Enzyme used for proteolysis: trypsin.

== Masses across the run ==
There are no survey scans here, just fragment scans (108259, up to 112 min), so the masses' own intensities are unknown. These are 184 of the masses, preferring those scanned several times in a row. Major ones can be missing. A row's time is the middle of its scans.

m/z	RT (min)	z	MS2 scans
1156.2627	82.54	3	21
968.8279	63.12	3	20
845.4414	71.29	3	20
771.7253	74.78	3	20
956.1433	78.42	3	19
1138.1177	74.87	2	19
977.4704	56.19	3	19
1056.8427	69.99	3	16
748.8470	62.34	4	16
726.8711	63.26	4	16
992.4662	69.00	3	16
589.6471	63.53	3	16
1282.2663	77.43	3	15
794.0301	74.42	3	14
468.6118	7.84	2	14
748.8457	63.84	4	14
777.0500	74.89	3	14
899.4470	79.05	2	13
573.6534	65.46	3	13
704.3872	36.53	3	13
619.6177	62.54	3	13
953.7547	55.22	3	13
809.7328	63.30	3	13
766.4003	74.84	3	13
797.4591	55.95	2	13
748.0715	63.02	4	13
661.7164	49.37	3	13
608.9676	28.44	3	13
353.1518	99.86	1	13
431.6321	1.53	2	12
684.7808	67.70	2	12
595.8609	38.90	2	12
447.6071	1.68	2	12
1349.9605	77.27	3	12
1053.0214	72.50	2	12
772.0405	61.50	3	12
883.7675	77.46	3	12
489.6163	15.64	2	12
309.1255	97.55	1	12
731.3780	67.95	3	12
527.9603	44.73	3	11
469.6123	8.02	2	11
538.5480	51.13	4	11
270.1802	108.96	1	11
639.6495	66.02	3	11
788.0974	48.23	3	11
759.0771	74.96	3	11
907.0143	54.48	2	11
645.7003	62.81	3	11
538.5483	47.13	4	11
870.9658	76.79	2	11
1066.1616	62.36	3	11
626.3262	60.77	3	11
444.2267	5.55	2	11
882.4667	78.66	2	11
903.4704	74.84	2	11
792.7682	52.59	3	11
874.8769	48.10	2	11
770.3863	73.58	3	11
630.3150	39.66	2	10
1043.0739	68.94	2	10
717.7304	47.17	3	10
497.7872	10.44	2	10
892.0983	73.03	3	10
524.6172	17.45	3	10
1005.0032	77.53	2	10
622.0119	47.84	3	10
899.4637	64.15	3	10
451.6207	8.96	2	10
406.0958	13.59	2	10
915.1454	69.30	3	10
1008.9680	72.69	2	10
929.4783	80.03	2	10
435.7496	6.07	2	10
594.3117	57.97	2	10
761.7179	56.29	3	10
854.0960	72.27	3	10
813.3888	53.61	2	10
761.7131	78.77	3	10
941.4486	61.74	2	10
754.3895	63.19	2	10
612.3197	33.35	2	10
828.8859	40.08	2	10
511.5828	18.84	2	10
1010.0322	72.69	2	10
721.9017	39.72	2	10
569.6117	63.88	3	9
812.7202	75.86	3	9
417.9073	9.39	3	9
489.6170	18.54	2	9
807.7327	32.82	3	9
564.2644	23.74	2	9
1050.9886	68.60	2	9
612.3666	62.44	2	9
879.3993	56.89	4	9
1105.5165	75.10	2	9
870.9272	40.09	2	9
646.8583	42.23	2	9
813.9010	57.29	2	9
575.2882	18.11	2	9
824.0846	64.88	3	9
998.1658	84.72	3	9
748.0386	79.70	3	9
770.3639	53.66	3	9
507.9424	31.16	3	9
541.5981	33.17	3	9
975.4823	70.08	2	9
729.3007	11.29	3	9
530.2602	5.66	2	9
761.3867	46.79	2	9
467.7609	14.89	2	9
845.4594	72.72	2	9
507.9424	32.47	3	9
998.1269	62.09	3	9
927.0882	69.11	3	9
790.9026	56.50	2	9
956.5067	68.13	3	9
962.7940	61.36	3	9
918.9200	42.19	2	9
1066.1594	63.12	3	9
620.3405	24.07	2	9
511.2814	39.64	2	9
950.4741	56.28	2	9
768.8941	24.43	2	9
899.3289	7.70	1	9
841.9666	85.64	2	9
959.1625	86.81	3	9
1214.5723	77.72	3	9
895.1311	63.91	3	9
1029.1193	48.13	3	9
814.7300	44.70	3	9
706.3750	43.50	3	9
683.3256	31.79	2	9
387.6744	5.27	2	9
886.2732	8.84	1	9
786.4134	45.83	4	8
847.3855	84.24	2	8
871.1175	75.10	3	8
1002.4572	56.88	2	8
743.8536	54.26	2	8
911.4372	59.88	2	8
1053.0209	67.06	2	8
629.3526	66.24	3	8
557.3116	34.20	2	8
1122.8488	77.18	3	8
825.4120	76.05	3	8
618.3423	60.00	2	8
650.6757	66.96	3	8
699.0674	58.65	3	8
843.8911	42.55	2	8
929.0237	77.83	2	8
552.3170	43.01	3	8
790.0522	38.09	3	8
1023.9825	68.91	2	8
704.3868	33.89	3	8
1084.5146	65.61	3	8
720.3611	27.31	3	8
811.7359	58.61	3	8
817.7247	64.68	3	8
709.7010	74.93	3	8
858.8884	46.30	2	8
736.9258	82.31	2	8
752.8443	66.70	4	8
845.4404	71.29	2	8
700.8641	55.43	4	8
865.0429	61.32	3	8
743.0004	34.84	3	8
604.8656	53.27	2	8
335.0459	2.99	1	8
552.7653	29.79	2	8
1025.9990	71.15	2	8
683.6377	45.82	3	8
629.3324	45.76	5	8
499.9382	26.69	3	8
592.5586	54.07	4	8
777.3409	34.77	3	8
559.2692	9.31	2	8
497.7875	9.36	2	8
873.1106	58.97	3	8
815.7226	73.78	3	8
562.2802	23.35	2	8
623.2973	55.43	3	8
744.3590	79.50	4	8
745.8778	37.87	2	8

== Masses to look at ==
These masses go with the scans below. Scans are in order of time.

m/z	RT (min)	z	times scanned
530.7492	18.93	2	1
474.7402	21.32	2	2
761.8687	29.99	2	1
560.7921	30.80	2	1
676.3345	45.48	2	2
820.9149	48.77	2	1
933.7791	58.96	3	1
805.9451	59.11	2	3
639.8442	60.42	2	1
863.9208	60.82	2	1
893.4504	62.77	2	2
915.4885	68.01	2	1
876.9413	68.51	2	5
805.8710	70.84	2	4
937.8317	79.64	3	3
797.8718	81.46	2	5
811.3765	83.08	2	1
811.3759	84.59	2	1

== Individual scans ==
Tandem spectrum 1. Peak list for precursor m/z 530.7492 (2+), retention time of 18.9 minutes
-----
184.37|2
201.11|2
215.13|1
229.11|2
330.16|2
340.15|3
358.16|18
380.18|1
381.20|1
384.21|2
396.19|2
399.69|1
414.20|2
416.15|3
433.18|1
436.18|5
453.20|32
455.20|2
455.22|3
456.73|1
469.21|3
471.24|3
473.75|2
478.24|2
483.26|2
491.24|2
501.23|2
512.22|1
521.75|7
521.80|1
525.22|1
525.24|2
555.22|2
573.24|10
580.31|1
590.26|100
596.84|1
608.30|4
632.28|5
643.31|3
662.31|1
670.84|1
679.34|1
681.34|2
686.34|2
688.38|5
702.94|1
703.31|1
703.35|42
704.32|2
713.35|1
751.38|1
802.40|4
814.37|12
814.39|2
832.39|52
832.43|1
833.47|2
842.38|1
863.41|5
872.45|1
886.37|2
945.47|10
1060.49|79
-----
Candidates, best first:
1. DLEIHYDR (confidence 99%)
Ions assigned:
-----
184.37|2 ?
201.11|2 ?
215.13|1 ?
229.11|2 b2
330.16|2 a3
340.15|3 b3-H2O
358.16|18 b3
380.18|1 ?
381.20|1 ?
384.21|2 ?
396.19|2 ?
399.69|1 ?
414.20|2 ?
416.15|3 ?
433.18|1 ?
436.18|5 y3-NH3
453.20|32 y3
455.20|2 ?
455.22|3 ?
456.73|1 ?
469.21|3 ?
471.24|3 b4
473.75|2 ?
478.24|2 ?
483.26|2 ?
491.24|2 ?
501.23|2 ?
512.22|1 ?
521.75|7 prec-H2O++
521.80|1 ?
525.22|1 ?
525.24|2 ?
555.22|2 ?
573.24|10 y4-NH3
580.31|1 a5
590.26|100 y4
596.84|1 ?
608.30|4 b5
632.28|5 ?
643.31|3 ?
662.31|1 ?
670.84|1 ?
679.34|1 ?
681.34|2 ?
686.34|2 y5-NH3
688.38|5 ?
702.94|1 ?
703.31|1 ?
703.35|42 y5
704.32|2 ?
713.35|1 ?
751.38|1 ?
802.40|4 ?
814.37|12 ?
814.39|2 y6-H2O
832.39|52 y6
832.43|1 ?
833.47|2 ?
842.38|1 ?
863.41|5 ?
872.45|1 ?
886.37|2 b7
945.47|10 y7
1060.49|79 prec
-----

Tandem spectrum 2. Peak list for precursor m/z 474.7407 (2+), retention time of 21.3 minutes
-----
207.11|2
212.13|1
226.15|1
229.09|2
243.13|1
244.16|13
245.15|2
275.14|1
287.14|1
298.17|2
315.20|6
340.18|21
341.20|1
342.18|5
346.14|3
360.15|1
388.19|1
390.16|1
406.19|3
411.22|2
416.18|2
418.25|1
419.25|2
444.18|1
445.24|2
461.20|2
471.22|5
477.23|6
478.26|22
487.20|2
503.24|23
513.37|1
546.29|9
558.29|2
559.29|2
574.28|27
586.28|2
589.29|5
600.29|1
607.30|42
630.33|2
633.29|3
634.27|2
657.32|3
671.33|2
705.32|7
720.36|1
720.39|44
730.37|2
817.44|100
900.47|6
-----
Candidates, best first:
1. MPIEYAPK (confidence 99%)
Ions assigned:
-----
207.11|2 ?
212.13|1 ?
226.15|1 ?
229.09|2 ?
243.13|1 IE internal
244.16|13 y2
245.15|2 ?
275.14|1 ?
287.14|1 ?
298.17|2 ?
315.20|6 y3
340.18|21 PIE internal
341.20|1 ?
342.18|5 b3
346.14|3 ?
360.15|1 ?
388.19|1 ?
390.16|1 ?
406.19|3 IEY internal
411.22|2 ?
416.18|2 ?
418.25|1 ?
419.25|2 ?
444.18|1 ?
445.24|2 ?
461.20|2 EYAP internal
471.22|5 b4
477.23|6 IEYA internal
478.26|22 y4
487.20|2 ?
503.24|23 PIEY internal
513.37|1 ?
546.29|9 ?
558.29|2 ?
559.29|2 ?
574.28|27 PIEYA internal
586.28|2 ?
589.29|5 y5-H2O
600.29|1 ?
607.30|42 y5
630.33|2 ?
633.29|3 ?
634.27|2 b5
657.32|3 ?
671.33|2 PIEYAP internal
705.32|7 b6
720.36|1 ?
720.39|44 y6
730.37|2 ?
817.44|100 y7
900.47|6 ?
-----

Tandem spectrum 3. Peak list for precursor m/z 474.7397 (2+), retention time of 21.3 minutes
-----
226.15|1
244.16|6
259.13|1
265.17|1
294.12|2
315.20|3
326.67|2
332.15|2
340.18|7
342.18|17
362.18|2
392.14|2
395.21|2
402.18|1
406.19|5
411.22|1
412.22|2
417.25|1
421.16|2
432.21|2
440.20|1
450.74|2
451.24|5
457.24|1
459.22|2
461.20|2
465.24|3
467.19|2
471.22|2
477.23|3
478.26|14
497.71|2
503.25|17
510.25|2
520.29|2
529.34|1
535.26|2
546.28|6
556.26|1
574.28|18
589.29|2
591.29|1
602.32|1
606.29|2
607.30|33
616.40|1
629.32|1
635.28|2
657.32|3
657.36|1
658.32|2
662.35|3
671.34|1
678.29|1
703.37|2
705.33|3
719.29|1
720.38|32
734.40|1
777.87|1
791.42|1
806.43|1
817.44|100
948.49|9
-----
The same precursor as scan 2 and at about the same time. Recurring here: that scan's b4, b6, y2, y3, y4, y5, y6 and y7.
Candidates, best first:
1. MPIEYAPK (confidence 98%)
Ions assigned:
-----
226.15|1 ?
244.16|6 y2
259.13|1 ?
265.17|1 ?
294.12|2 ?
315.20|3 y3
326.67|2 ?
332.15|2 ?
340.18|7 PIE internal
342.18|17 b3
362.18|2 ?
392.14|2 ?
395.21|2 ?
402.18|1 ?
406.19|5 IEY internal
411.22|1 ?
412.22|2 ?
417.25|1 ?
421.16|2 ?
432.21|2 ?
440.20|1 ?
450.74|2 ?
451.24|5 ?
457.24|1 ?
459.22|2 ?
461.20|2 EYAP internal
465.24|3 ?
467.19|2 ?
471.22|2 b4
477.23|3 IEYA internal
478.26|14 y4
497.71|2 ?
503.25|17 PIEY internal
510.25|2 ?
520.29|2 ?
529.34|1 ?
535.26|2 ?
546.28|6 ?
556.26|1 ?
574.28|18 PIEYA internal
589.29|2 y5-H2O
591.29|1 ?
602.32|1 ?
606.29|2 ?
607.30|33 y5
616.40|1 ?
629.32|1 ?
635.28|2 ?
657.32|3 ?
657.36|1 ?
658.32|2 ?
662.35|3 ?
671.34|1 PIEYAP internal
678.29|1 ?
703.37|2 y6-NH3
705.33|3 b6
719.29|1 ?
720.38|32 y6
734.40|1 ?
777.87|1 ?
791.42|1 ?
806.43|1 ?
817.44|100 y7
948.49|9 ?
-----

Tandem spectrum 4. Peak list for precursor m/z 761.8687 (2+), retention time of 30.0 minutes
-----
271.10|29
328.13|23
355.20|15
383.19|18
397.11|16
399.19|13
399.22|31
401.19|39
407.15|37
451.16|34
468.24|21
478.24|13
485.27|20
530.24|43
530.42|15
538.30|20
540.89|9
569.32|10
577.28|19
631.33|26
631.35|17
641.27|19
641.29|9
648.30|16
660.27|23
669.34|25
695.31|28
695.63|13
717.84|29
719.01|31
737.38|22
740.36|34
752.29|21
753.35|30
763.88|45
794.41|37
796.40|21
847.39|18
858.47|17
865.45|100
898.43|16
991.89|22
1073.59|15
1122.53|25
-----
Candidates, best first:
1. AESLEQAYELNQK (confidence 75%)
Ions assigned:
-----
271.10|29 ?
328.13|23 ?
355.20|15 ?
383.19|18 b4-H2O
397.11|16 ?
399.19|13 ?
399.22|31 ?
401.19|39 ?
407.15|37 ?
451.16|34 ?
468.24|21 ?
478.24|13 ?
485.27|20 y4-NH3
530.24|43 b5
530.42|15 ?
538.30|20 ?
540.89|9 ?
569.32|10 ?
577.28|19 ?
631.33|26 y5
631.35|17 ?
641.27|19 b6-NH3
641.29|9 ?
648.30|16 ?
660.27|23 ?
669.34|25 ?
695.31|28 ?
695.63|13 ?
717.84|29 y12-NH3++
719.01|31 ?
737.38|22 ?
740.36|34 ?
752.29|21 ?
753.35|30 prec-NH3++
763.88|45 ?
794.41|37 y6
796.40|21 ?
847.39|18 ?
858.47|17 ?
865.45|100 y7
898.43|16 ?
991.89|22 ?
1073.59|15 ?
1122.53|25 y9
-----

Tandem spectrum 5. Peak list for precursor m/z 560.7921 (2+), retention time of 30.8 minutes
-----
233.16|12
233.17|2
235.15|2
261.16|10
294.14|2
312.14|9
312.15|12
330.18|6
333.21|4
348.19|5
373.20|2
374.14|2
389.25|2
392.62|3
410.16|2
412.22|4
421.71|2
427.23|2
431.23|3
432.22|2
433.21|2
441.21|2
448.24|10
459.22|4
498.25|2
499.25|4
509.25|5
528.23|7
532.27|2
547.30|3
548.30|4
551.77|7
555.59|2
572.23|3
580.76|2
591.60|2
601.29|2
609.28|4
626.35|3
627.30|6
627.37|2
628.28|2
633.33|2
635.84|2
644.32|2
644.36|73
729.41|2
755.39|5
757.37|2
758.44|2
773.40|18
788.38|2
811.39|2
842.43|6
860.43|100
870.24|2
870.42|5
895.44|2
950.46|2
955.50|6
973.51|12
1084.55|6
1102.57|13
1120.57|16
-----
Candidates, best first:
1. FLSEPVDVSK (confidence 99%)
Ions assigned:
-----
233.16|12 ?
233.17|2 a2
235.15|2 ?
261.16|10 b2
294.14|2 ?
312.14|9 ?
312.15|12 PVD internal
330.18|6 b3-H2O
333.21|4 y3
348.19|5 b3
373.20|2 ?
374.14|2 ?
389.25|2 ?
392.62|3 ?
410.16|2 ?
412.22|4 ?
421.71|2 y8-H2O++
427.23|2 ?
431.23|3 ?
432.22|2 ?
433.21|2 ?
441.21|2 ?
448.24|10 y4
459.22|4 b4-H2O
498.25|2 PVDVS internal
499.25|4 ?
509.25|5 ?
528.23|7 ?
532.27|2 ?
547.30|3 y5
548.30|4 ?
551.77|7 ?
555.59|2 ?
572.23|3 ?
580.76|2 ?
591.60|2 ?
601.29|2 ?
609.28|4 ?
626.35|3 y6-H2O
627.30|6 ?
627.37|2 ?
628.28|2 ?
633.33|2 ?
635.84|2 ?
644.32|2 ?
644.36|73 y6
729.41|2 ?
755.39|5 y7-H2O
757.37|2 ?
758.44|2 ?
773.40|18 y7
788.38|2 b7
811.39|2 ?
842.43|6 y8-H2O
860.43|100 y8
870.24|2 ?
870.42|5 ?
895.44|2 ?
950.46|2 ?
955.50|6 y9-H2O
973.51|12 y9
1084.55|6 ?
1102.57|13 ?
1120.57|16 prec
-----

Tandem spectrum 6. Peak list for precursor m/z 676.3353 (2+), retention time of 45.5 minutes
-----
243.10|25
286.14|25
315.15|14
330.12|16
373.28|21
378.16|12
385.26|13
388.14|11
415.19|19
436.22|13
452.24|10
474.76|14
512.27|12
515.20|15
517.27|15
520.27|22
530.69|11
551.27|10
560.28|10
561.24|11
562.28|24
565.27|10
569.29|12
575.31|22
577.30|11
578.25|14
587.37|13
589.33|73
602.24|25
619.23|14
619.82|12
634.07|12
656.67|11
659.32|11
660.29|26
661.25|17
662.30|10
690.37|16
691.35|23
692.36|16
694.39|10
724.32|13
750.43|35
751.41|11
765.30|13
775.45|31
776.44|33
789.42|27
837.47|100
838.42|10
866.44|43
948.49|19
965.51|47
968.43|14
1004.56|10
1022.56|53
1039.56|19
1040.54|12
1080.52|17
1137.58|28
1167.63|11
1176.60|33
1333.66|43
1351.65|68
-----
Candidates, best first:
1. DVDGQSYDVLIK (confidence 99%)
Ions assigned:
-----
243.10|25 ?
286.14|25 ?
315.15|14 ?
330.12|16 b3
373.28|21 y3
378.16|12 ?
385.26|13 ?
388.14|11 ?
415.19|19 ?
436.22|13 ?
452.24|10 ?
474.76|14 y8-NH3++
512.27|12 ?
515.20|15 b5
517.27|15 ?
520.27|22 ?
530.69|11 ?
551.27|10 ?
560.28|10 ?
561.24|11 ?
562.28|24 ?
565.27|10 ?
569.29|12 y10++
575.31|22 ?
577.30|11 ?
578.25|14 ?
587.37|13 y5
589.33|73 ?
602.24|25 b6
619.23|14 ?
619.82|12 ?
634.07|12 ?
656.67|11 ?
659.32|11 ?
660.29|26 ?
661.25|17 ?
662.30|10 ?
690.37|16 ?
691.35|23 ?
692.36|16 ?
694.39|10 ?
724.32|13 ?
750.43|35 y6
751.41|11 ?
765.30|13 b7
775.45|31 ?
776.44|33 ?
789.42|27 ?
837.47|100 y7
838.42|10 ?
866.44|43 ?
948.49|19 y8-NH3
965.51|47 ?
968.43|14 ?
1004.56|10 y9-H2O
1022.56|53 y9
1039.56|19 ?
1040.54|12 ?
1080.52|17 ?
1137.58|28 y10
1167.63|11 ?
1176.60|33 ?
1333.66|43 ?
1351.65|68 ?
-----

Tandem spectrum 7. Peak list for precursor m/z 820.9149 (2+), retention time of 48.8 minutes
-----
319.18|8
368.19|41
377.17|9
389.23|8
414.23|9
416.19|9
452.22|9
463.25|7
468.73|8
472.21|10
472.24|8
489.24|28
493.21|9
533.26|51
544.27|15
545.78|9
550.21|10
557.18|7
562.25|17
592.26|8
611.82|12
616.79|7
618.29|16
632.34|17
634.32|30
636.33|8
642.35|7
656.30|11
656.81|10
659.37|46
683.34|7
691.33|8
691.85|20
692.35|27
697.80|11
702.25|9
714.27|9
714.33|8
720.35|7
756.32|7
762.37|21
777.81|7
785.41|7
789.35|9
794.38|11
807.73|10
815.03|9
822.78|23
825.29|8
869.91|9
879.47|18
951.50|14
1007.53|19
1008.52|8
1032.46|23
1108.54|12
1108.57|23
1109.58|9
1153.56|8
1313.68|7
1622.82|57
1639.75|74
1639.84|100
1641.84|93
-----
Candidates, best first:
1. (+57.02)-LSQFTGAGYGINSIR (confidence 40%)
Ions assigned:
-----
319.18|8 ?
368.19|41 b3-H2O
377.17|9 ?
389.23|8 ?
414.23|9 ?
416.19|9 ?
452.22|9 ?
463.25|7 ?
468.73|8 ?
472.21|10 ?
472.24|8 y4-NH3
489.24|28 ?
493.21|9 ?
533.26|51 b4
544.27|15 ?
545.78|9 y11-H2O++
550.21|10 ?
557.18|7 ?
562.25|17 ?
592.26|8 ?
611.82|12 ?
616.79|7 ?
618.29|16 ?
632.34|17 ?
634.32|30 b5
636.33|8 ?
642.35|7 y6-NH3
656.30|11 ?
656.81|10 ?
659.37|46 y6
683.34|7 y13-H2O++
691.33|8 b6
691.85|20 ?
692.35|27 y13++
697.80|11 ?
702.25|9 ?
714.27|9 ?
714.33|8 ?
720.35|7 ?
756.32|7 ?
762.37|21 b7
777.81|7 ?
785.41|7 ?
789.35|9 ?
794.38|11 ?
807.73|10 ?
815.03|9 ?
822.78|23 ?
825.29|8 ?
869.91|9 ?
879.47|18 y8
951.50|14 ?
1007.53|19 y10
1008.52|8 ?
1032.46|23 ?
1108.54|12 ?
1108.57|23 y11
1109.58|9 ?
1153.56|8 ?
1313.68|7 ?
1622.82|57 ?
1639.75|74 ?
1639.84|100 ?
1641.84|93 ?
-----

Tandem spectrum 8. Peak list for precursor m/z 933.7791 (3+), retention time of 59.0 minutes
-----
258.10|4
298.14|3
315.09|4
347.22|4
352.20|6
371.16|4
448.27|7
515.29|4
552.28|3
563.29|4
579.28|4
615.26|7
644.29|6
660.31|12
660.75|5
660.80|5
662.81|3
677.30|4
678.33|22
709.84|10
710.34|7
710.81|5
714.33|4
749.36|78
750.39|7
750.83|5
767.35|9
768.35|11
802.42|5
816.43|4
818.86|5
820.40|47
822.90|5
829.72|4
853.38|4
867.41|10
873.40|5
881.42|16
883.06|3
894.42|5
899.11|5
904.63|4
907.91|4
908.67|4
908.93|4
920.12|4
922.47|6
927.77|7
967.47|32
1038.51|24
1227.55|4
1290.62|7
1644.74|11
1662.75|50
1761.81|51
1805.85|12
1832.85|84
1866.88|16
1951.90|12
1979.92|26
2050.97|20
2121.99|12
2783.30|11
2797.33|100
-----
Candidates, best first:
1. LEAGEDVDKQAYVDEVAFAADDTVTK (confidence 99%)
Ions assigned:
-----
258.10|4 ?
298.14|3 ?
315.09|4 ?
347.22|4 ?
352.20|6 ?
371.16|4 ?
448.27|7 y4
515.29|4 ?
552.28|3 ?
563.29|4 y5
579.28|4 ?
615.26|7 b6
644.29|6 ?
660.31|12 b12++
660.75|5 ?
660.80|5 ?
662.81|3 ?
677.30|4 ?
678.33|22 y6
709.84|10 b13++
710.34|7 ?
710.81|5 ?
714.33|4 b7
749.36|78 y7
750.39|7 ?
750.83|5 ?
767.35|9 b14++
768.35|11 ?
802.42|5 ?
816.43|4 ?
818.86|5 ?
820.40|47 y8
822.90|5 ?
829.72|4 ?
853.38|4 ?
867.41|10 ?
873.40|5 ?
881.42|16 b16++
883.06|3 ?
894.42|5 ?
899.11|5 ?
904.63|4 ?
907.91|4 b17-H2O++
908.67|4 ?
908.93|4 ?
920.12|4 ?
922.47|6 ?
927.77|7 prec-H2O+++
967.47|32 y9
1038.51|24 y10
1227.55|4 ?
1290.62|7 ?
1644.74|11 b15-H2O
1662.75|50 b15
1761.81|51 b16
1805.85|12 ?
1832.85|84 b17
1866.88|16 ?
1951.90|12 ?
1979.92|26 b18
2050.97|20 b19
2121.99|12 b20
2783.30|11 ?
2797.33|100 ?
-----

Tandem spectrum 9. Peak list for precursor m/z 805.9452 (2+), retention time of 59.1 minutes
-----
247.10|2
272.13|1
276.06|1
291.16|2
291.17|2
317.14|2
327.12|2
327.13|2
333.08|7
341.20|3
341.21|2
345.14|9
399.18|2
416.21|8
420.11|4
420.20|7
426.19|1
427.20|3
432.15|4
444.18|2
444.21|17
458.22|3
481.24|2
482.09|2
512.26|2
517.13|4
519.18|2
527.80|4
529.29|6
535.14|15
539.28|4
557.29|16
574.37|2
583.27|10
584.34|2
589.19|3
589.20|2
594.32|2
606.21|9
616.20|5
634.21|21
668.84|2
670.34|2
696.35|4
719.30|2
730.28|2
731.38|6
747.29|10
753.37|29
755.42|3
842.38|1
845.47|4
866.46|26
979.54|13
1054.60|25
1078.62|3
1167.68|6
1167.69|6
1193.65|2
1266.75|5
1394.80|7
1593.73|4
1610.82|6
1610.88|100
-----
Candidates, best first:
1. TDGAVLPILHLNGYK (confidence 99%)
Ions assigned:
-----
247.10|2 ?
272.13|1 ?
276.06|1 ?
291.16|2 ?
291.17|2 ?
317.14|2 ?
327.12|2 ?
327.13|2 b4-H2O
333.08|7 ?
341.20|3 ?
341.21|2 ?
345.14|9 b4
399.18|2 ?
416.21|8 a5
420.11|4 ?
420.20|7 ?
426.19|1 b5-H2O
427.20|3 ?
432.15|4 ?
444.18|2 ?
444.21|17 b5
458.22|3 ?
481.24|2 y4
482.09|2 ?
512.26|2 ?
517.13|4 ?
519.18|2 ?
527.80|4 y9++
529.29|6 a6
535.14|15 ?
539.28|4 b6-H2O
557.29|16 b6
574.37|2 PILHL internal
583.27|10 ?
584.34|2 y10++
589.19|3 ?
589.20|2 ?
594.32|2 y5
606.21|9 ?
616.20|5 ?
634.21|21 ?
668.84|2 ?
670.34|2 ?
696.35|4 ?
719.30|2 ?
730.28|2 ?
731.38|6 y6
747.29|10 ?
753.37|29 ?
755.42|3 y14++
842.38|1 ?
845.47|4 ?
866.46|26 ?
979.54|13 ?
1054.60|25 y9
1078.62|3 ?
1167.68|6 ?
1167.69|6 y10
1193.65|2 ?
1266.75|5 y11
1394.80|7 y13
1593.73|4 ?
1610.82|6 ?
1610.88|100 prec
-----

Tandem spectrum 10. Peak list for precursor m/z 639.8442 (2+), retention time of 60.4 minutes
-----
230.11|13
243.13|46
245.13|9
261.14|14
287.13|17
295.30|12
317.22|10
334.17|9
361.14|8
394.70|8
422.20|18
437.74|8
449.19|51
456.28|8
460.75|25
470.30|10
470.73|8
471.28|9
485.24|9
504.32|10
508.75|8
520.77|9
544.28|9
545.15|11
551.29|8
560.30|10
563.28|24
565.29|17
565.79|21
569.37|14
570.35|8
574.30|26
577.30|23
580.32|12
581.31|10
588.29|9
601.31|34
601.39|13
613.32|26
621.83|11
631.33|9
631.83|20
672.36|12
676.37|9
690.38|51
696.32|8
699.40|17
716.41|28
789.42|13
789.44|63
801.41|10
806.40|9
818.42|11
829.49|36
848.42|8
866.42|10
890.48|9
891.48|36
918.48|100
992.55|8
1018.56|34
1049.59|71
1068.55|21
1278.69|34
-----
Candidates, best first:
1. TQGYIDKLVEL (confidence 99%)
Ions assigned:
-----
230.11|13 b2
243.13|46 y2-H2O
245.13|9 ?
261.14|14 y2
287.13|17 b3
295.30|12 ?
317.22|10 ?
334.17|9 GYI internal
361.14|8 ?
394.70|8 b7-H2O++
422.20|18 ?
437.74|8 ?
449.19|51 ?
456.28|8 DKLV internal
460.75|25 ?
470.30|10 ?
470.73|8 ?
471.28|9 ?
485.24|9 ?
504.32|10 ?
508.75|8 ?
520.77|9 ?
544.28|9 ?
545.15|11 ?
551.29|8 ?
560.30|10 ?
563.28|24 b5
565.29|17 b10-H2O++
565.79|21 b10-NH3++
569.37|14 ?
570.35|8 ?
574.30|26 b10++
577.30|23 ?
580.32|12 y10-H2O++
581.31|10 ?
588.29|9 ?
601.31|34 ?
601.39|13 y5
613.32|26 ?
621.83|11 ?
631.33|9 prec-NH3++
631.83|20 ?
672.36|12 ?
676.37|9 ?
690.38|51 ?
696.32|8 ?
699.40|17 y6-NH3
716.41|28 y6
789.42|13 ?
789.44|63 ?
801.41|10 ?
806.40|9 b7
818.42|11 ?
829.49|36 y7
848.42|8 ?
866.42|10 ?
890.48|9 ?
891.48|36 ?
918.48|100 ?
992.55|8 y8
1018.56|34 b9
1049.59|71 y9
1068.55|21 ?
1278.69|34 prec
-----

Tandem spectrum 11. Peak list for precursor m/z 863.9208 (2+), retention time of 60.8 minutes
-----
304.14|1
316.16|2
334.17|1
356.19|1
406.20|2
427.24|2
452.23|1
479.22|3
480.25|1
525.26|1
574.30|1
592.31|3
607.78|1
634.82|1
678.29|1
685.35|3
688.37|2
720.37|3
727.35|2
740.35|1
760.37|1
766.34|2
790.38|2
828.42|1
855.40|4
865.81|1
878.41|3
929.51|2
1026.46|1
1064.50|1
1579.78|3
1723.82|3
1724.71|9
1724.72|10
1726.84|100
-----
Candidates, best first:
1. FPAYLQQLTMESNGK (confidence 90%)
Ions assigned:
-----
304.14|1 ?
316.16|2 b3
334.17|1 ?
356.19|1 ?
406.20|2 ?
427.24|2 ?
452.23|1 ?
479.22|3 b4
480.25|1 ?
525.26|1 ?
574.30|1 b5-H2O
592.31|3 b5
607.78|1 ?
634.82|1 ?
678.29|1 ?
685.35|3 ?
688.37|2 ?
720.37|3 b6
727.35|2 ?
740.35|1 ?
760.37|1 ?
766.34|2 y7
790.38|2 y14++
828.42|1 ?
855.40|4 prec-NH3++
865.81|1 ?
878.41|3 ?
929.51|2 ?
1026.46|1 ?
1064.50|1 ?
1579.78|3 y14
1723.82|3 ?
1724.71|9 ?
1724.72|10 ?
1726.84|100 prec
-----

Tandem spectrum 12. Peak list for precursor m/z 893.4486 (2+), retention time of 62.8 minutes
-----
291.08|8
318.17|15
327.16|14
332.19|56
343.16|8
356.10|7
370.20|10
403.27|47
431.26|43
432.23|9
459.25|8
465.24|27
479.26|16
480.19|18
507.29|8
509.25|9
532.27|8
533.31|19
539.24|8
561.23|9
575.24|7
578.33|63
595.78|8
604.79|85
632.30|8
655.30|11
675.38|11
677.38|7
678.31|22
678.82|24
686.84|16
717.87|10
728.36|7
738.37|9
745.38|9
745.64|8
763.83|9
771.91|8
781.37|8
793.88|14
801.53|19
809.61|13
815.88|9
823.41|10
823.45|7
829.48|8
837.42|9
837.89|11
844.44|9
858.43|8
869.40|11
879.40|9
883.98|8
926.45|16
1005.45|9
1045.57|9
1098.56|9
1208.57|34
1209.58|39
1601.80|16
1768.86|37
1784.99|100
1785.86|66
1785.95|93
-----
Candidates, best first:
1. IAFVFPGQGAQYTGMAK (confidence 90%)
Ions assigned:
-----
291.08|8 ?
318.17|15 ?
327.16|14 ?
332.19|56 b3
343.16|8 ?
356.10|7 ?
370.20|10 ?
403.27|47 a4
431.26|43 b4
432.23|9 ?
459.25|8 ?
465.24|27 ?
479.26|16 ?
480.19|18 ?
507.29|8 ?
509.25|9 ?
532.27|8 ?
533.31|19 ?
539.24|8 ?
561.23|9 ?
575.24|7 ?
578.33|63 b5
595.78|8 y12-H2O++
604.79|85 y12++
632.30|8 ?
655.30|11 ?
675.38|11 b6
677.38|7 ?
678.31|22 y13++
678.82|24 y13++ 13C
686.84|16 ?
717.87|10 ?
728.36|7 ?
738.37|9 ?
745.38|9 ?
745.64|8 ?
763.83|9 ?
771.91|8 ?
781.37|8 y7-NH3
793.88|14 ?
801.53|19 ?
809.61|13 ?
815.88|9 ?
823.41|10 ?
823.45|7 ?
829.48|8 ?
837.42|9 ?
837.89|11 ?
844.44|9 ?
858.43|8 ?
869.40|11 y8
879.40|9 ?
883.98|8 ?
926.45|16 y9
1005.45|9 ?
1045.57|9 ?
1098.56|9 b11-H2O
1208.57|34 y12
1209.58|39 y12 13C
1601.80|16 y15
1768.86|37 ?
1784.99|100 ?
1785.86|66 ?
1785.95|93 ?
-----

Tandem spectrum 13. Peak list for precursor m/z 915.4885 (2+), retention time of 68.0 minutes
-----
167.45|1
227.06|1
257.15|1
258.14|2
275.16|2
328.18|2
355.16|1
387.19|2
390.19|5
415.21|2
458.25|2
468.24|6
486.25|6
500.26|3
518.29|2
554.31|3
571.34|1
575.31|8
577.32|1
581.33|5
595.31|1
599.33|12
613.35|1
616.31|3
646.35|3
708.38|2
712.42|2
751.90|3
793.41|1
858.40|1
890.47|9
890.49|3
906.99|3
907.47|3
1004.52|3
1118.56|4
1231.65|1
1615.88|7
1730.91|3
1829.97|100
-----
Candidates, best first:
1. VDLSAILNNPFAGKDQK (confidence 99%)
Ions assigned:
-----
167.45|1 ?
227.06|1 ?
257.15|1 ?
258.14|2 y2-NH3
275.16|2 ?
328.18|2 ?
355.16|1 ?
387.19|2 ?
390.19|5 y3
415.21|2 ?
458.25|2 ?
468.24|6 b5-H2O
486.25|6 b5
500.26|3 ?
518.29|2 y4
554.31|3 ?
571.34|1 a6
575.31|8 y5
577.32|1 ?
581.33|5 b6-H2O
595.31|1 ?
599.33|12 b6
613.35|1 ?
616.31|3 y11++
646.35|3 y6
708.38|2 y13++
712.42|2 b7
751.90|3 y14++
793.41|1 y7
858.40|1 ?
890.47|9 y8
890.49|3 ?
906.99|3 prec-NH3++
907.47|3 ?
1004.52|3 y9
1118.56|4 y10
1231.65|1 y11
1615.88|7 y15
1730.91|3 y16
1829.97|100 prec
-----

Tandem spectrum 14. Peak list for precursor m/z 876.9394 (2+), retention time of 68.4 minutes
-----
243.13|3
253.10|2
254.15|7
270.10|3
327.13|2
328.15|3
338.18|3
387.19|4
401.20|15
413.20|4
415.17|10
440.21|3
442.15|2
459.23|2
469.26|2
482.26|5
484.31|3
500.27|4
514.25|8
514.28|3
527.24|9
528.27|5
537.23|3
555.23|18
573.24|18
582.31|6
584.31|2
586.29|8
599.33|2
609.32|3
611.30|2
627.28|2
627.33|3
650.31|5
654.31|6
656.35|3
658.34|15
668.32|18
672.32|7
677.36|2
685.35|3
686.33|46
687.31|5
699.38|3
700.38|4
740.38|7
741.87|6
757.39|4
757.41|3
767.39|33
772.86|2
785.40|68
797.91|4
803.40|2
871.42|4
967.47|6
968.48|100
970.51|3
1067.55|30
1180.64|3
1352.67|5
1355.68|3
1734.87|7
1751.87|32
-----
Candidates, best first:
1. GTLEGDIVPGDITFYR (confidence 99%)
Ions assigned:
-----
243.13|3 ?
253.10|2 ?
254.15|7 b3-H2O
270.10|3 ?
327.13|2 ?
328.15|3 ?
338.18|3 y2
387.19|4 GDIT internal
401.20|15 b4
413.20|4 ?
415.17|10 ?
440.21|3 b5-H2O
442.15|2 ?
459.23|2 ?
469.26|2 ?
482.26|5 ?
484.31|3 ?
500.27|4 ?
514.25|8 ?
514.28|3 ?
527.24|9 ?
528.27|5 ?
537.23|3 ?
555.23|18 b6-H2O
573.24|18 b6
582.31|6 y10-NH3++
584.31|2 ?
586.29|8 y4
599.33|2 ?
609.32|3 ?
611.30|2 ?
627.28|2 ?
627.33|3 ?
650.31|5 ?
654.31|6 ?
656.35|3 ?
658.34|15 a7
668.32|18 b7-H2O
672.32|7 ?
677.36|2 ?
685.35|3 ?
686.33|46 b7
687.31|5 ?
699.38|3 y5
700.38|4 ?
740.38|7 ?
741.87|6 ?
757.39|4 ?
757.41|3 ?
767.39|33 b8-H2O
772.86|2 ?
785.40|68 b8
797.91|4 y14++
803.40|2 ?
871.42|4 y7
967.47|6 ?
968.48|100 y8
970.51|3 ?
1067.55|30 y9
1180.64|3 y10
1352.67|5 y12
1355.68|3 ?
1734.87|7 ?
1751.87|32 ?
-----

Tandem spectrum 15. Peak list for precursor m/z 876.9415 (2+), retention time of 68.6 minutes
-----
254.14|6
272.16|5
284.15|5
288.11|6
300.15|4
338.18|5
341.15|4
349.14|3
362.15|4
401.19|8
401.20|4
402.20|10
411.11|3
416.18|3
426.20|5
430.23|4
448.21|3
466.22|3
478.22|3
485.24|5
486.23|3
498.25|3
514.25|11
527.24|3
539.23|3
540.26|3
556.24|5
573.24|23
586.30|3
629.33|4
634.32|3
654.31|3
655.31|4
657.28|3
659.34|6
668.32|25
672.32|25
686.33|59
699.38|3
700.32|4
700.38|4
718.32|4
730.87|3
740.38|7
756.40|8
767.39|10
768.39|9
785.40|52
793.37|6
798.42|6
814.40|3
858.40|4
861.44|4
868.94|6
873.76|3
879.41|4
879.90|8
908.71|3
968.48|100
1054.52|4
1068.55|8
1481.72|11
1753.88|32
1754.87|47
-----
Same precursor as scan 14 and at about the same time. Recurring here: that scan's b4, b6, b7, b8, y2, y4, y5 and y8.
Candidates, best first:
1. GTLEGDIVPGDITFYR (confidence 99%)
Ions assigned:
-----
254.14|6 b3-H2O
272.16|5 b3
284.15|5 ?
288.11|6 ?
300.15|4 LEG internal
338.18|5 y2
341.15|4 ?
349.14|3 ?
362.15|4 ?
401.19|8 ?
401.20|4 b4
402.20|10 ?
411.11|3 ?
416.18|3 ?
426.20|5 ?
430.23|4 ?
448.21|3 ?
466.22|3 ?
478.22|3 ?
485.24|5 ?
486.23|3 ?
498.25|3 ?
514.25|11 ?
527.24|3 ?
539.23|3 ?
540.26|3 ?
556.24|5 ?
573.24|23 b6
586.30|3 y4
629.33|4 ?
634.32|3 ?
654.31|3 ?
655.31|4 ?
657.28|3 ?
659.34|6 ?
668.32|25 b7-H2O
672.32|25 ?
686.33|59 b7
699.38|3 y5
700.32|4 ?
700.38|4 ?
718.32|4 ?
730.87|3 ?
740.38|7 ?
756.40|8 ?
767.39|10 b8-H2O
768.39|9 ?
785.40|52 b8
793.37|6 ?
798.42|6 ?
814.40|3 y6
858.40|4 ?
861.44|4 ?
868.94|6 ?
873.76|3 ?
879.41|4 ?
879.90|8 ?
908.71|3 ?
968.48|100 y8
1054.52|4 b11
1068.55|8 ?
1481.72|11 y13
1753.88|32 ?
1754.87|47 ?
-----

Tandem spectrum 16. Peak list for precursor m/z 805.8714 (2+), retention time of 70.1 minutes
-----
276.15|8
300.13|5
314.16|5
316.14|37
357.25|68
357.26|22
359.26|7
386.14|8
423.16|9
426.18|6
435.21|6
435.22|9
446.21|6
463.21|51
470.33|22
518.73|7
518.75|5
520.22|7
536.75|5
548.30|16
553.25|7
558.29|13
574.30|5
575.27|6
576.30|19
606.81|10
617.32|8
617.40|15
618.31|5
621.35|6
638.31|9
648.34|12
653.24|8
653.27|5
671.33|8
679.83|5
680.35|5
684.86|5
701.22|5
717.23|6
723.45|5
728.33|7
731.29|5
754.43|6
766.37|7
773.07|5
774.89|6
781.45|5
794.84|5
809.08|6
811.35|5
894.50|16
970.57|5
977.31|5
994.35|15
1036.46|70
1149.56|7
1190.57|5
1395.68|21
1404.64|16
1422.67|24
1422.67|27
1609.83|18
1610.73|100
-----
Candidates, best first:
1. GMFSM(+15.99)M(+15.99)NYFLPLK (confidence 99%)
Ions assigned:
-----
276.15|8 ?
300.13|5 ?
314.16|5 ?
316.14|37 ?
357.25|68 y3
357.26|22 ?
359.26|7 ?
386.14|8 ?
423.16|9 b4
426.18|6 ?
435.21|6 ?
435.22|9 ?
446.21|6 ?
463.21|51 ?
470.33|22 y4
518.73|7 ?
518.75|5 ?
520.22|7 ?
536.75|5 ?
548.30|16 ?
553.25|7 ?
558.29|13 ?
574.30|5 ?
575.27|6 ?
576.30|19 ?
606.81|10 ?
617.32|8 ?
617.40|15 y5
618.31|5 ?
621.35|6 ?
638.31|9 y10++
648.34|12 ?
653.24|8 ?
653.27|5 ?
671.33|8 ?
679.83|5 ?
680.35|5 ?
684.86|5 ?
701.22|5 ?
717.23|6 b6
723.45|5 ?
728.33|7 ?
731.29|5 ?
754.43|6 ?
766.37|7 ?
773.07|5 ?
774.89|6 ?
781.45|5 ?
794.84|5 ?
809.08|6 ?
811.35|5 ?
894.50|16 y7
970.57|5 ?
977.31|5 b8-NH3
994.35|15 b8
1036.46|70 ?
1149.56|7 ?
1190.57|5 ?
1395.68|21 ?
1404.64|16 y11-H2O
1422.67|24 ?
1422.67|27 y11
1609.83|18 ?
1610.73|100 prec
-----

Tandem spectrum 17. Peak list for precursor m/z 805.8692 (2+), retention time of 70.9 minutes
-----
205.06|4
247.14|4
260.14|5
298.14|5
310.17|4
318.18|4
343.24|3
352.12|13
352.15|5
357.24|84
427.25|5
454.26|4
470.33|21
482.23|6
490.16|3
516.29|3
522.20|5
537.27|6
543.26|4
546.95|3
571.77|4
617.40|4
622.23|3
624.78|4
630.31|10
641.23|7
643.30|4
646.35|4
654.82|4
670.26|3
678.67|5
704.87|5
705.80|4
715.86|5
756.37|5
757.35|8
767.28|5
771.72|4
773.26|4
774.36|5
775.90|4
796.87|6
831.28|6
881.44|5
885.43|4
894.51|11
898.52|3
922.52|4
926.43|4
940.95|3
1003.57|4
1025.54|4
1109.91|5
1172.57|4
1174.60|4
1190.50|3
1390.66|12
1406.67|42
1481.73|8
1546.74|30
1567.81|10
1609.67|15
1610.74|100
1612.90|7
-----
Same precursor as scan 16. A modification may sit on another residue here, which would move the fragments between the two sites. Recurring here: that scan's y3, y4, y5 and y7.
Candidates, best first:
1. GM(+15.99)FSM(+15.99)MNYFLPLK (confidence 95%)
Ions assigned:
-----
205.06|4 ?
247.14|4 ?
260.14|5 ?
298.14|5 ?
310.17|4 ?
318.18|4 ?
343.24|3 ?
352.12|13 ?
352.15|5 ?
357.24|84 y3
427.25|5 ?
454.26|4 ?
470.33|21 y4
482.23|6 ?
490.16|3 ?
516.29|3 ?
522.20|5 b5-CH4SO
537.27|6 ?
543.26|4 ?
546.95|3 ?
571.77|4 ?
617.40|4 y5
622.23|3 ?
624.78|4 ?
630.31|10 y10++
641.23|7 ?
643.30|4 ?
646.35|4 ?
654.82|4 ?
670.26|3 ?
678.67|5 ?
704.87|5 ?
705.80|4 ?
715.86|5 ?
756.37|5 ?
757.35|8 ?
767.28|5 b7-CH4SO
771.72|4 ?
773.26|4 ?
774.36|5 ?
775.90|4 ?
796.87|6 prec-H2O++
831.28|6 b7
881.44|5 ?
885.43|4 ?
894.51|11 y7
898.52|3 ?
922.52|4 ?
926.43|4 ?
940.95|3 ?
1003.57|4 ?
1025.54|4 y8
1109.91|5 ?
1172.57|4 y9
1174.60|4 ?
1190.50|3 b10-CH4SO
1390.66|12 ?
1406.67|42 y11
1481.73|8 ?
1546.74|30 ?
1567.81|10 ?
1609.67|15 ?
1610.74|100 ?
1612.90|7 ?
-----

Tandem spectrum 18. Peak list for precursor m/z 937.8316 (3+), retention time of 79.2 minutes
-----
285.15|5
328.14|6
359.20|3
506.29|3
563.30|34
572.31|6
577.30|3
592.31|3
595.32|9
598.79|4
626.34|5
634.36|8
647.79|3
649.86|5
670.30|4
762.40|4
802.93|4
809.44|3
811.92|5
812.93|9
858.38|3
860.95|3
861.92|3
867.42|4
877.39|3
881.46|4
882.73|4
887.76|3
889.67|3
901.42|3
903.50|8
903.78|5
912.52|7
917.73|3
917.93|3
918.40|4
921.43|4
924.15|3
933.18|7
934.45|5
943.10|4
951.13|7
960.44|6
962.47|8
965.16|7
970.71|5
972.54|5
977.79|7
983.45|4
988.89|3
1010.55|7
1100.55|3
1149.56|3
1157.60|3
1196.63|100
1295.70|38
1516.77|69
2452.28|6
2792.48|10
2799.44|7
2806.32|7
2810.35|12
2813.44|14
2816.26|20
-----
Candidates, best first:
1. GLIAHYTAIANAVPETPLIMYNVPSR (confidence 65%)
2. GLIAHYTAIANAVPETPIIMYNVPSR (confidence 25%)
Ions assigned for the first candidate:
-----
285.15|5 NAV internal
328.14|6 ?
359.20|3 y3
506.29|3 b10++
563.30|34 b11++
572.31|6 y5
577.30|3 ?
592.31|3 ?
595.32|9 y10++
598.79|4 ?
626.34|5 ?
634.36|8 ?
647.79|3 ?
649.86|5 ?
670.30|4 ?
762.40|4 ?
802.93|4 ?
809.44|3 b8-H2O
811.92|5 b16++
812.93|9 ?
858.38|3 ?
860.95|3 ?
861.92|3 ?
867.42|4 ?
877.39|3 ?
881.46|4 ?
882.73|4 ?
887.76|3 ?
889.67|3 ?
901.42|3 ?
903.50|8 ?
903.78|5 ?
912.52|7 ?
917.73|3 ?
917.93|3 ?
918.40|4 ?
921.43|4 ?
924.15|3 ?
933.18|7 ?
934.45|5 ?
943.10|4 ?
951.13|7 ?
960.44|6 ?
962.47|8 y8-NH3
965.16|7 ?
970.71|5 ?
972.54|5 ?
977.79|7 ?
983.45|4 ?
988.89|3 ?
1010.55|7 ?
1100.55|3 ?
1149.56|3 ?
1157.60|3 ?
1196.63|100 b12
1295.70|38 b13
1516.77|69 y13
2452.28|6 ?
2792.48|10 ?
2799.44|7 ?
2806.32|7 ?
2810.35|12 ?
2813.44|14 ?
2816.26|20 ?
-----

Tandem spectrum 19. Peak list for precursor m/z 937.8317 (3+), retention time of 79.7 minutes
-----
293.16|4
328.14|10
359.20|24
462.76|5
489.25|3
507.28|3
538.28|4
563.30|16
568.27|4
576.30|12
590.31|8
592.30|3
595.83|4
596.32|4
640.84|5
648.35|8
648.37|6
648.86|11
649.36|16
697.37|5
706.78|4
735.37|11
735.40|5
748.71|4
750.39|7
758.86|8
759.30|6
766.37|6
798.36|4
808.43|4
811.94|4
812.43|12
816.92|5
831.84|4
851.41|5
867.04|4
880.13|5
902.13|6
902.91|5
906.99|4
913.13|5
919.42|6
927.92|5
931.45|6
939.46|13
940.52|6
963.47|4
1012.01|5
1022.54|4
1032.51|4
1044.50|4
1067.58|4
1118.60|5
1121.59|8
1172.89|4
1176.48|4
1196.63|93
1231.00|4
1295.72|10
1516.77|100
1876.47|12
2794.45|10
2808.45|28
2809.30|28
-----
Candidates, best first:
1. GLIAHYTAIANAVPETPLIMYNVPSR (confidence 65%)
2. GLIAHYTAIANAVPETPIIMYNVPSR (confidence 25%)
Ions assigned for the first candidate:
-----
293.16|4 ?
328.14|10 ?
359.20|24 y3
462.76|5 ?
489.25|3 ?
507.28|3 ?
538.28|4 y9-NH3++
563.30|16 b11++
568.27|4 ?
576.30|12 ?
590.31|8 b12-NH3++
592.30|3 ?
595.83|4 ?
596.32|4 ?
640.84|5 ?
648.35|8 b13++
648.37|6 ?
648.86|11 b13++ 13C
649.36|16 b13++ 13C2
697.37|5 ?
706.78|4 ?
735.37|11 y6
735.40|5 ?
748.71|4 ?
750.39|7 y13-NH3++
758.86|8 ?
759.30|6 ?
766.37|6 ?
798.36|4 ?
808.43|4 y14++
811.94|4 b16++
812.43|12 ?
816.92|5 ?
831.84|4 ?
851.41|5 ?
867.04|4 ?
880.13|5 ?
902.13|6 ?
902.91|5 ?
906.99|4 ?
913.13|5 ?
919.42|6 ?
927.92|5 ?
931.45|6 ?
939.46|13 ?
940.52|6 b9
963.47|4 ?
1012.01|5 ?
1022.54|4 ?
1032.51|4 ?
1044.50|4 ?
1067.58|4 ?
1118.60|5 ?
1121.59|8 ?
1172.89|4 ?
1176.48|4 ?
1196.63|93 b12
1231.00|4 ?
1295.72|10 b13
1516.77|100 y13
1876.47|12 ?
2794.45|10 ?
2808.45|28 ?
2809.30|28 ?
-----

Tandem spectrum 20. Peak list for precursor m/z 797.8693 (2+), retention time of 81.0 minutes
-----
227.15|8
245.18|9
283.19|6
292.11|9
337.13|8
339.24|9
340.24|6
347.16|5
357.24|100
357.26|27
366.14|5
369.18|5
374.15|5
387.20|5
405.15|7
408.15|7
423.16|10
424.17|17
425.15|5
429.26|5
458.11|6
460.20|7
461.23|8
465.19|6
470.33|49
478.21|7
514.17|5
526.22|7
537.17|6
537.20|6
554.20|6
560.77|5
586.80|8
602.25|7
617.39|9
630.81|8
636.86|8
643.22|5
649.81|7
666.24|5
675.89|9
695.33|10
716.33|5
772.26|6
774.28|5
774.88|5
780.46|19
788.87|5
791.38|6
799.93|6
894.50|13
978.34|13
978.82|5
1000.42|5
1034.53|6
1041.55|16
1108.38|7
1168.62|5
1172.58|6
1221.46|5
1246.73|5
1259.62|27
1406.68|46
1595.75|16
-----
Against scan 17, this peptide measures about 16.00 Da lighter. Shared peaks include scan 17's y3, y4, y5, y7, y9 and y11.
Candidates, best first:
1. GMFSMM(+15.99)NYFLPLK (confidence 98%)
Ions assigned:
-----
227.15|8 ?
245.18|9 ?
283.19|6 ?
292.11|9 ?
337.13|8 ?
339.24|9 y3-H2O
340.24|6 ?
347.16|5 ?
357.24|100 y3
357.26|27 ?
366.14|5 ?
369.18|5 ?
374.15|5 ?
387.20|5 ?
405.15|7 b4-H2O
408.15|7 ?
423.16|10 b4
424.17|17 ?
425.15|5 ?
429.26|5 ?
458.11|6 ?
460.20|7 ?
461.23|8 ?
465.19|6 ?
470.33|49 y4
478.21|7 ?
514.17|5 ?
526.22|7 ?
537.17|6 ?
537.20|6 ?
554.20|6 b5
560.77|5 ?
586.80|8 y9++
602.25|7 ?
617.39|9 y5
630.81|8 ?
636.86|8 ?
643.22|5 ?
649.81|7 ?
666.24|5 ?
675.89|9 ?
695.33|10 y11-NH3++
716.33|5 ?
772.26|6 ?
774.28|5 ?
774.88|5 ?
780.46|19 y6
788.87|5 prec-H2O++
791.38|6 ?
799.93|6 ?
894.50|13 y7
978.34|13 b8
978.82|5 ?
1000.42|5 ?
1034.53|6 ?
1041.55|16 y8
1108.38|7 b9-NH3
1168.62|5 ?
1172.58|6 y9
1221.46|5 b10-NH3
1246.73|5 ?
1259.62|27 y10
1406.68|46 y11
1595.75|16 ?
-----

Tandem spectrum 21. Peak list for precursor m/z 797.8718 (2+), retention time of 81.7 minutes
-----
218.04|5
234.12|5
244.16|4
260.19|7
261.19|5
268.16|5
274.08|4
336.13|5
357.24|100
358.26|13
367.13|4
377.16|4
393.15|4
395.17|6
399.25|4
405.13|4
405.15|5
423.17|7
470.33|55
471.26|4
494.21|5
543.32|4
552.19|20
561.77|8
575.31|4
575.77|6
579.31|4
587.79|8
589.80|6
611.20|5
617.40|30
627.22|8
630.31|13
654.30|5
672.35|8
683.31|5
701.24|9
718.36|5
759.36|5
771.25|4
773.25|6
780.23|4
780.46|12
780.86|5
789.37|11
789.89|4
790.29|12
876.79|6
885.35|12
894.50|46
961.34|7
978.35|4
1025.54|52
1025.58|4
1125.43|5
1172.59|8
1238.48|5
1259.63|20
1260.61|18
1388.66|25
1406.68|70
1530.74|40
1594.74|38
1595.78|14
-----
Same precursor as scan 20. A modification may sit on another residue here, which would move the fragments between the two sites. The peaks in common include that scan's y3, y4, y5, y6, y7, y9, y10 and y11.
Candidates, best first:
1. GMFSM(+15.99)MNYFLPLK (confidence 99%)
Ions assigned:
-----
218.04|5 ?
234.12|5 ?
244.16|4 ?
260.19|7 y2
261.19|5 ?
268.16|5 ?
274.08|4 ?
336.13|5 b3
357.24|100 y3
358.26|13 ?
367.13|4 ?
377.16|4 ?
393.15|4 ?
395.17|6 ?
399.25|4 ?
405.13|4 ?
405.15|5 b4-H2O
423.17|7 b4
470.33|55 y4
471.26|4 ?
494.21|5 ?
543.32|4 ?
552.19|20 b5-H2O
561.77|8 ?
575.31|4 ?
575.77|6 ?
579.31|4 ?
587.79|8 ?
589.80|6 ?
611.20|5 ?
617.40|30 y5
627.22|8 ?
630.31|13 y10++
654.30|5 ?
672.35|8 ?
683.31|5 ?
701.24|9 b6
718.36|5 ?
759.36|5 ?
771.25|4 ?
773.25|6 ?
780.23|4 ?
780.46|12 y6
780.86|5 ?
789.37|11 prec-NH3++
789.89|4 ?
790.29|12 ?
876.79|6 ?
885.35|12 ?
894.50|46 y7
961.34|7 b8-NH3
978.35|4 b8
1025.54|52 y8
1025.58|4 ?
1125.43|5 b9
1172.59|8 y9
1238.48|5 b10
1259.63|20 y10
1260.61|18 ?
1388.66|25 y11-H2O
1406.68|70 y11
1530.74|40 ?
1594.74|38 prec
1595.78|14 ?
-----

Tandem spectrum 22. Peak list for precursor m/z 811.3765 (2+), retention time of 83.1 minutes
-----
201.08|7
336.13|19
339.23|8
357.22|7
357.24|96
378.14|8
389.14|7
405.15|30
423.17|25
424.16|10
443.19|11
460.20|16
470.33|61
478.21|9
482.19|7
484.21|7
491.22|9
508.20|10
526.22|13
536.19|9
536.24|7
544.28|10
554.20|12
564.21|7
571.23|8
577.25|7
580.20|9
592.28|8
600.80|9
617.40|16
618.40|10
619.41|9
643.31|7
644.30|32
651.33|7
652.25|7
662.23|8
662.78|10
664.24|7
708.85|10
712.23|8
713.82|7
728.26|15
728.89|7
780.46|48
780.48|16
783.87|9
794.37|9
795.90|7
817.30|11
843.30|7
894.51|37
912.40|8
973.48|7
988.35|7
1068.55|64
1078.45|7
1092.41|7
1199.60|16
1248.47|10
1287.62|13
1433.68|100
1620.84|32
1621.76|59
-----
Candidates, best first: unidentified

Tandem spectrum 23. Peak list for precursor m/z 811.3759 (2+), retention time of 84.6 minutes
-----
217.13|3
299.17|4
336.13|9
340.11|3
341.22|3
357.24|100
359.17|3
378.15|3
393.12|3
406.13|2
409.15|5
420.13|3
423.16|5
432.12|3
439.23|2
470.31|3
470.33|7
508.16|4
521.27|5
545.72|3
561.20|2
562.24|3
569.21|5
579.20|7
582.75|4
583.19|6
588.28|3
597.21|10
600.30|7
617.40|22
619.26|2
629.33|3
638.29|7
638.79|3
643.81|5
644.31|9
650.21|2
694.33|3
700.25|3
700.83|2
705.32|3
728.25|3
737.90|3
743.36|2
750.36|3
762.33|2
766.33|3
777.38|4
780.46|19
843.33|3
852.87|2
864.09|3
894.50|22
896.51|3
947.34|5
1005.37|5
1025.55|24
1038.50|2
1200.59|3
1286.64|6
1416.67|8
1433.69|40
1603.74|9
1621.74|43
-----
Candidates, best first: no peptide assigned

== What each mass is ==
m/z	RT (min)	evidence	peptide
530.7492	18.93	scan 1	DLEIHYDR
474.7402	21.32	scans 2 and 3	MPIEYAPK
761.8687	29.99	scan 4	AESLEQAYELNQK (uncertain)
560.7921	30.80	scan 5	FLSEPVDVSK
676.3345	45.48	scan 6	DVDGQSYDVLIK
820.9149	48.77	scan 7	(+57.02)-LSQFTGAGYGINSIR (only a guess)
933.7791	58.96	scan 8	LEAGEDVDKQAYVDEVAFAADDTVTK
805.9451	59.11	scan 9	TDGAVLPILHLNGYK
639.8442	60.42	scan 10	TQGYIDKLVEL
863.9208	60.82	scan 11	FPAYLQQLTMESNGK
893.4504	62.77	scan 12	IAFVFPGQGAQYTGMAK
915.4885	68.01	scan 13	VDLSAILNNPFAGKDQK
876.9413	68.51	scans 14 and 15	GTLEGDIVPGDITFYR
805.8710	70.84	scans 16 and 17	GMFSM(+15.99)M(+15.99)NYFLPLK
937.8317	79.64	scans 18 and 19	GLIAHYTAIANAVPETPLIMYNVPSR (I or L uncertain)
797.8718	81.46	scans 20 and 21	GMFSM(+15.99)MNYFLPLK
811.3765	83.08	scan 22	unknown
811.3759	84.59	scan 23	unknown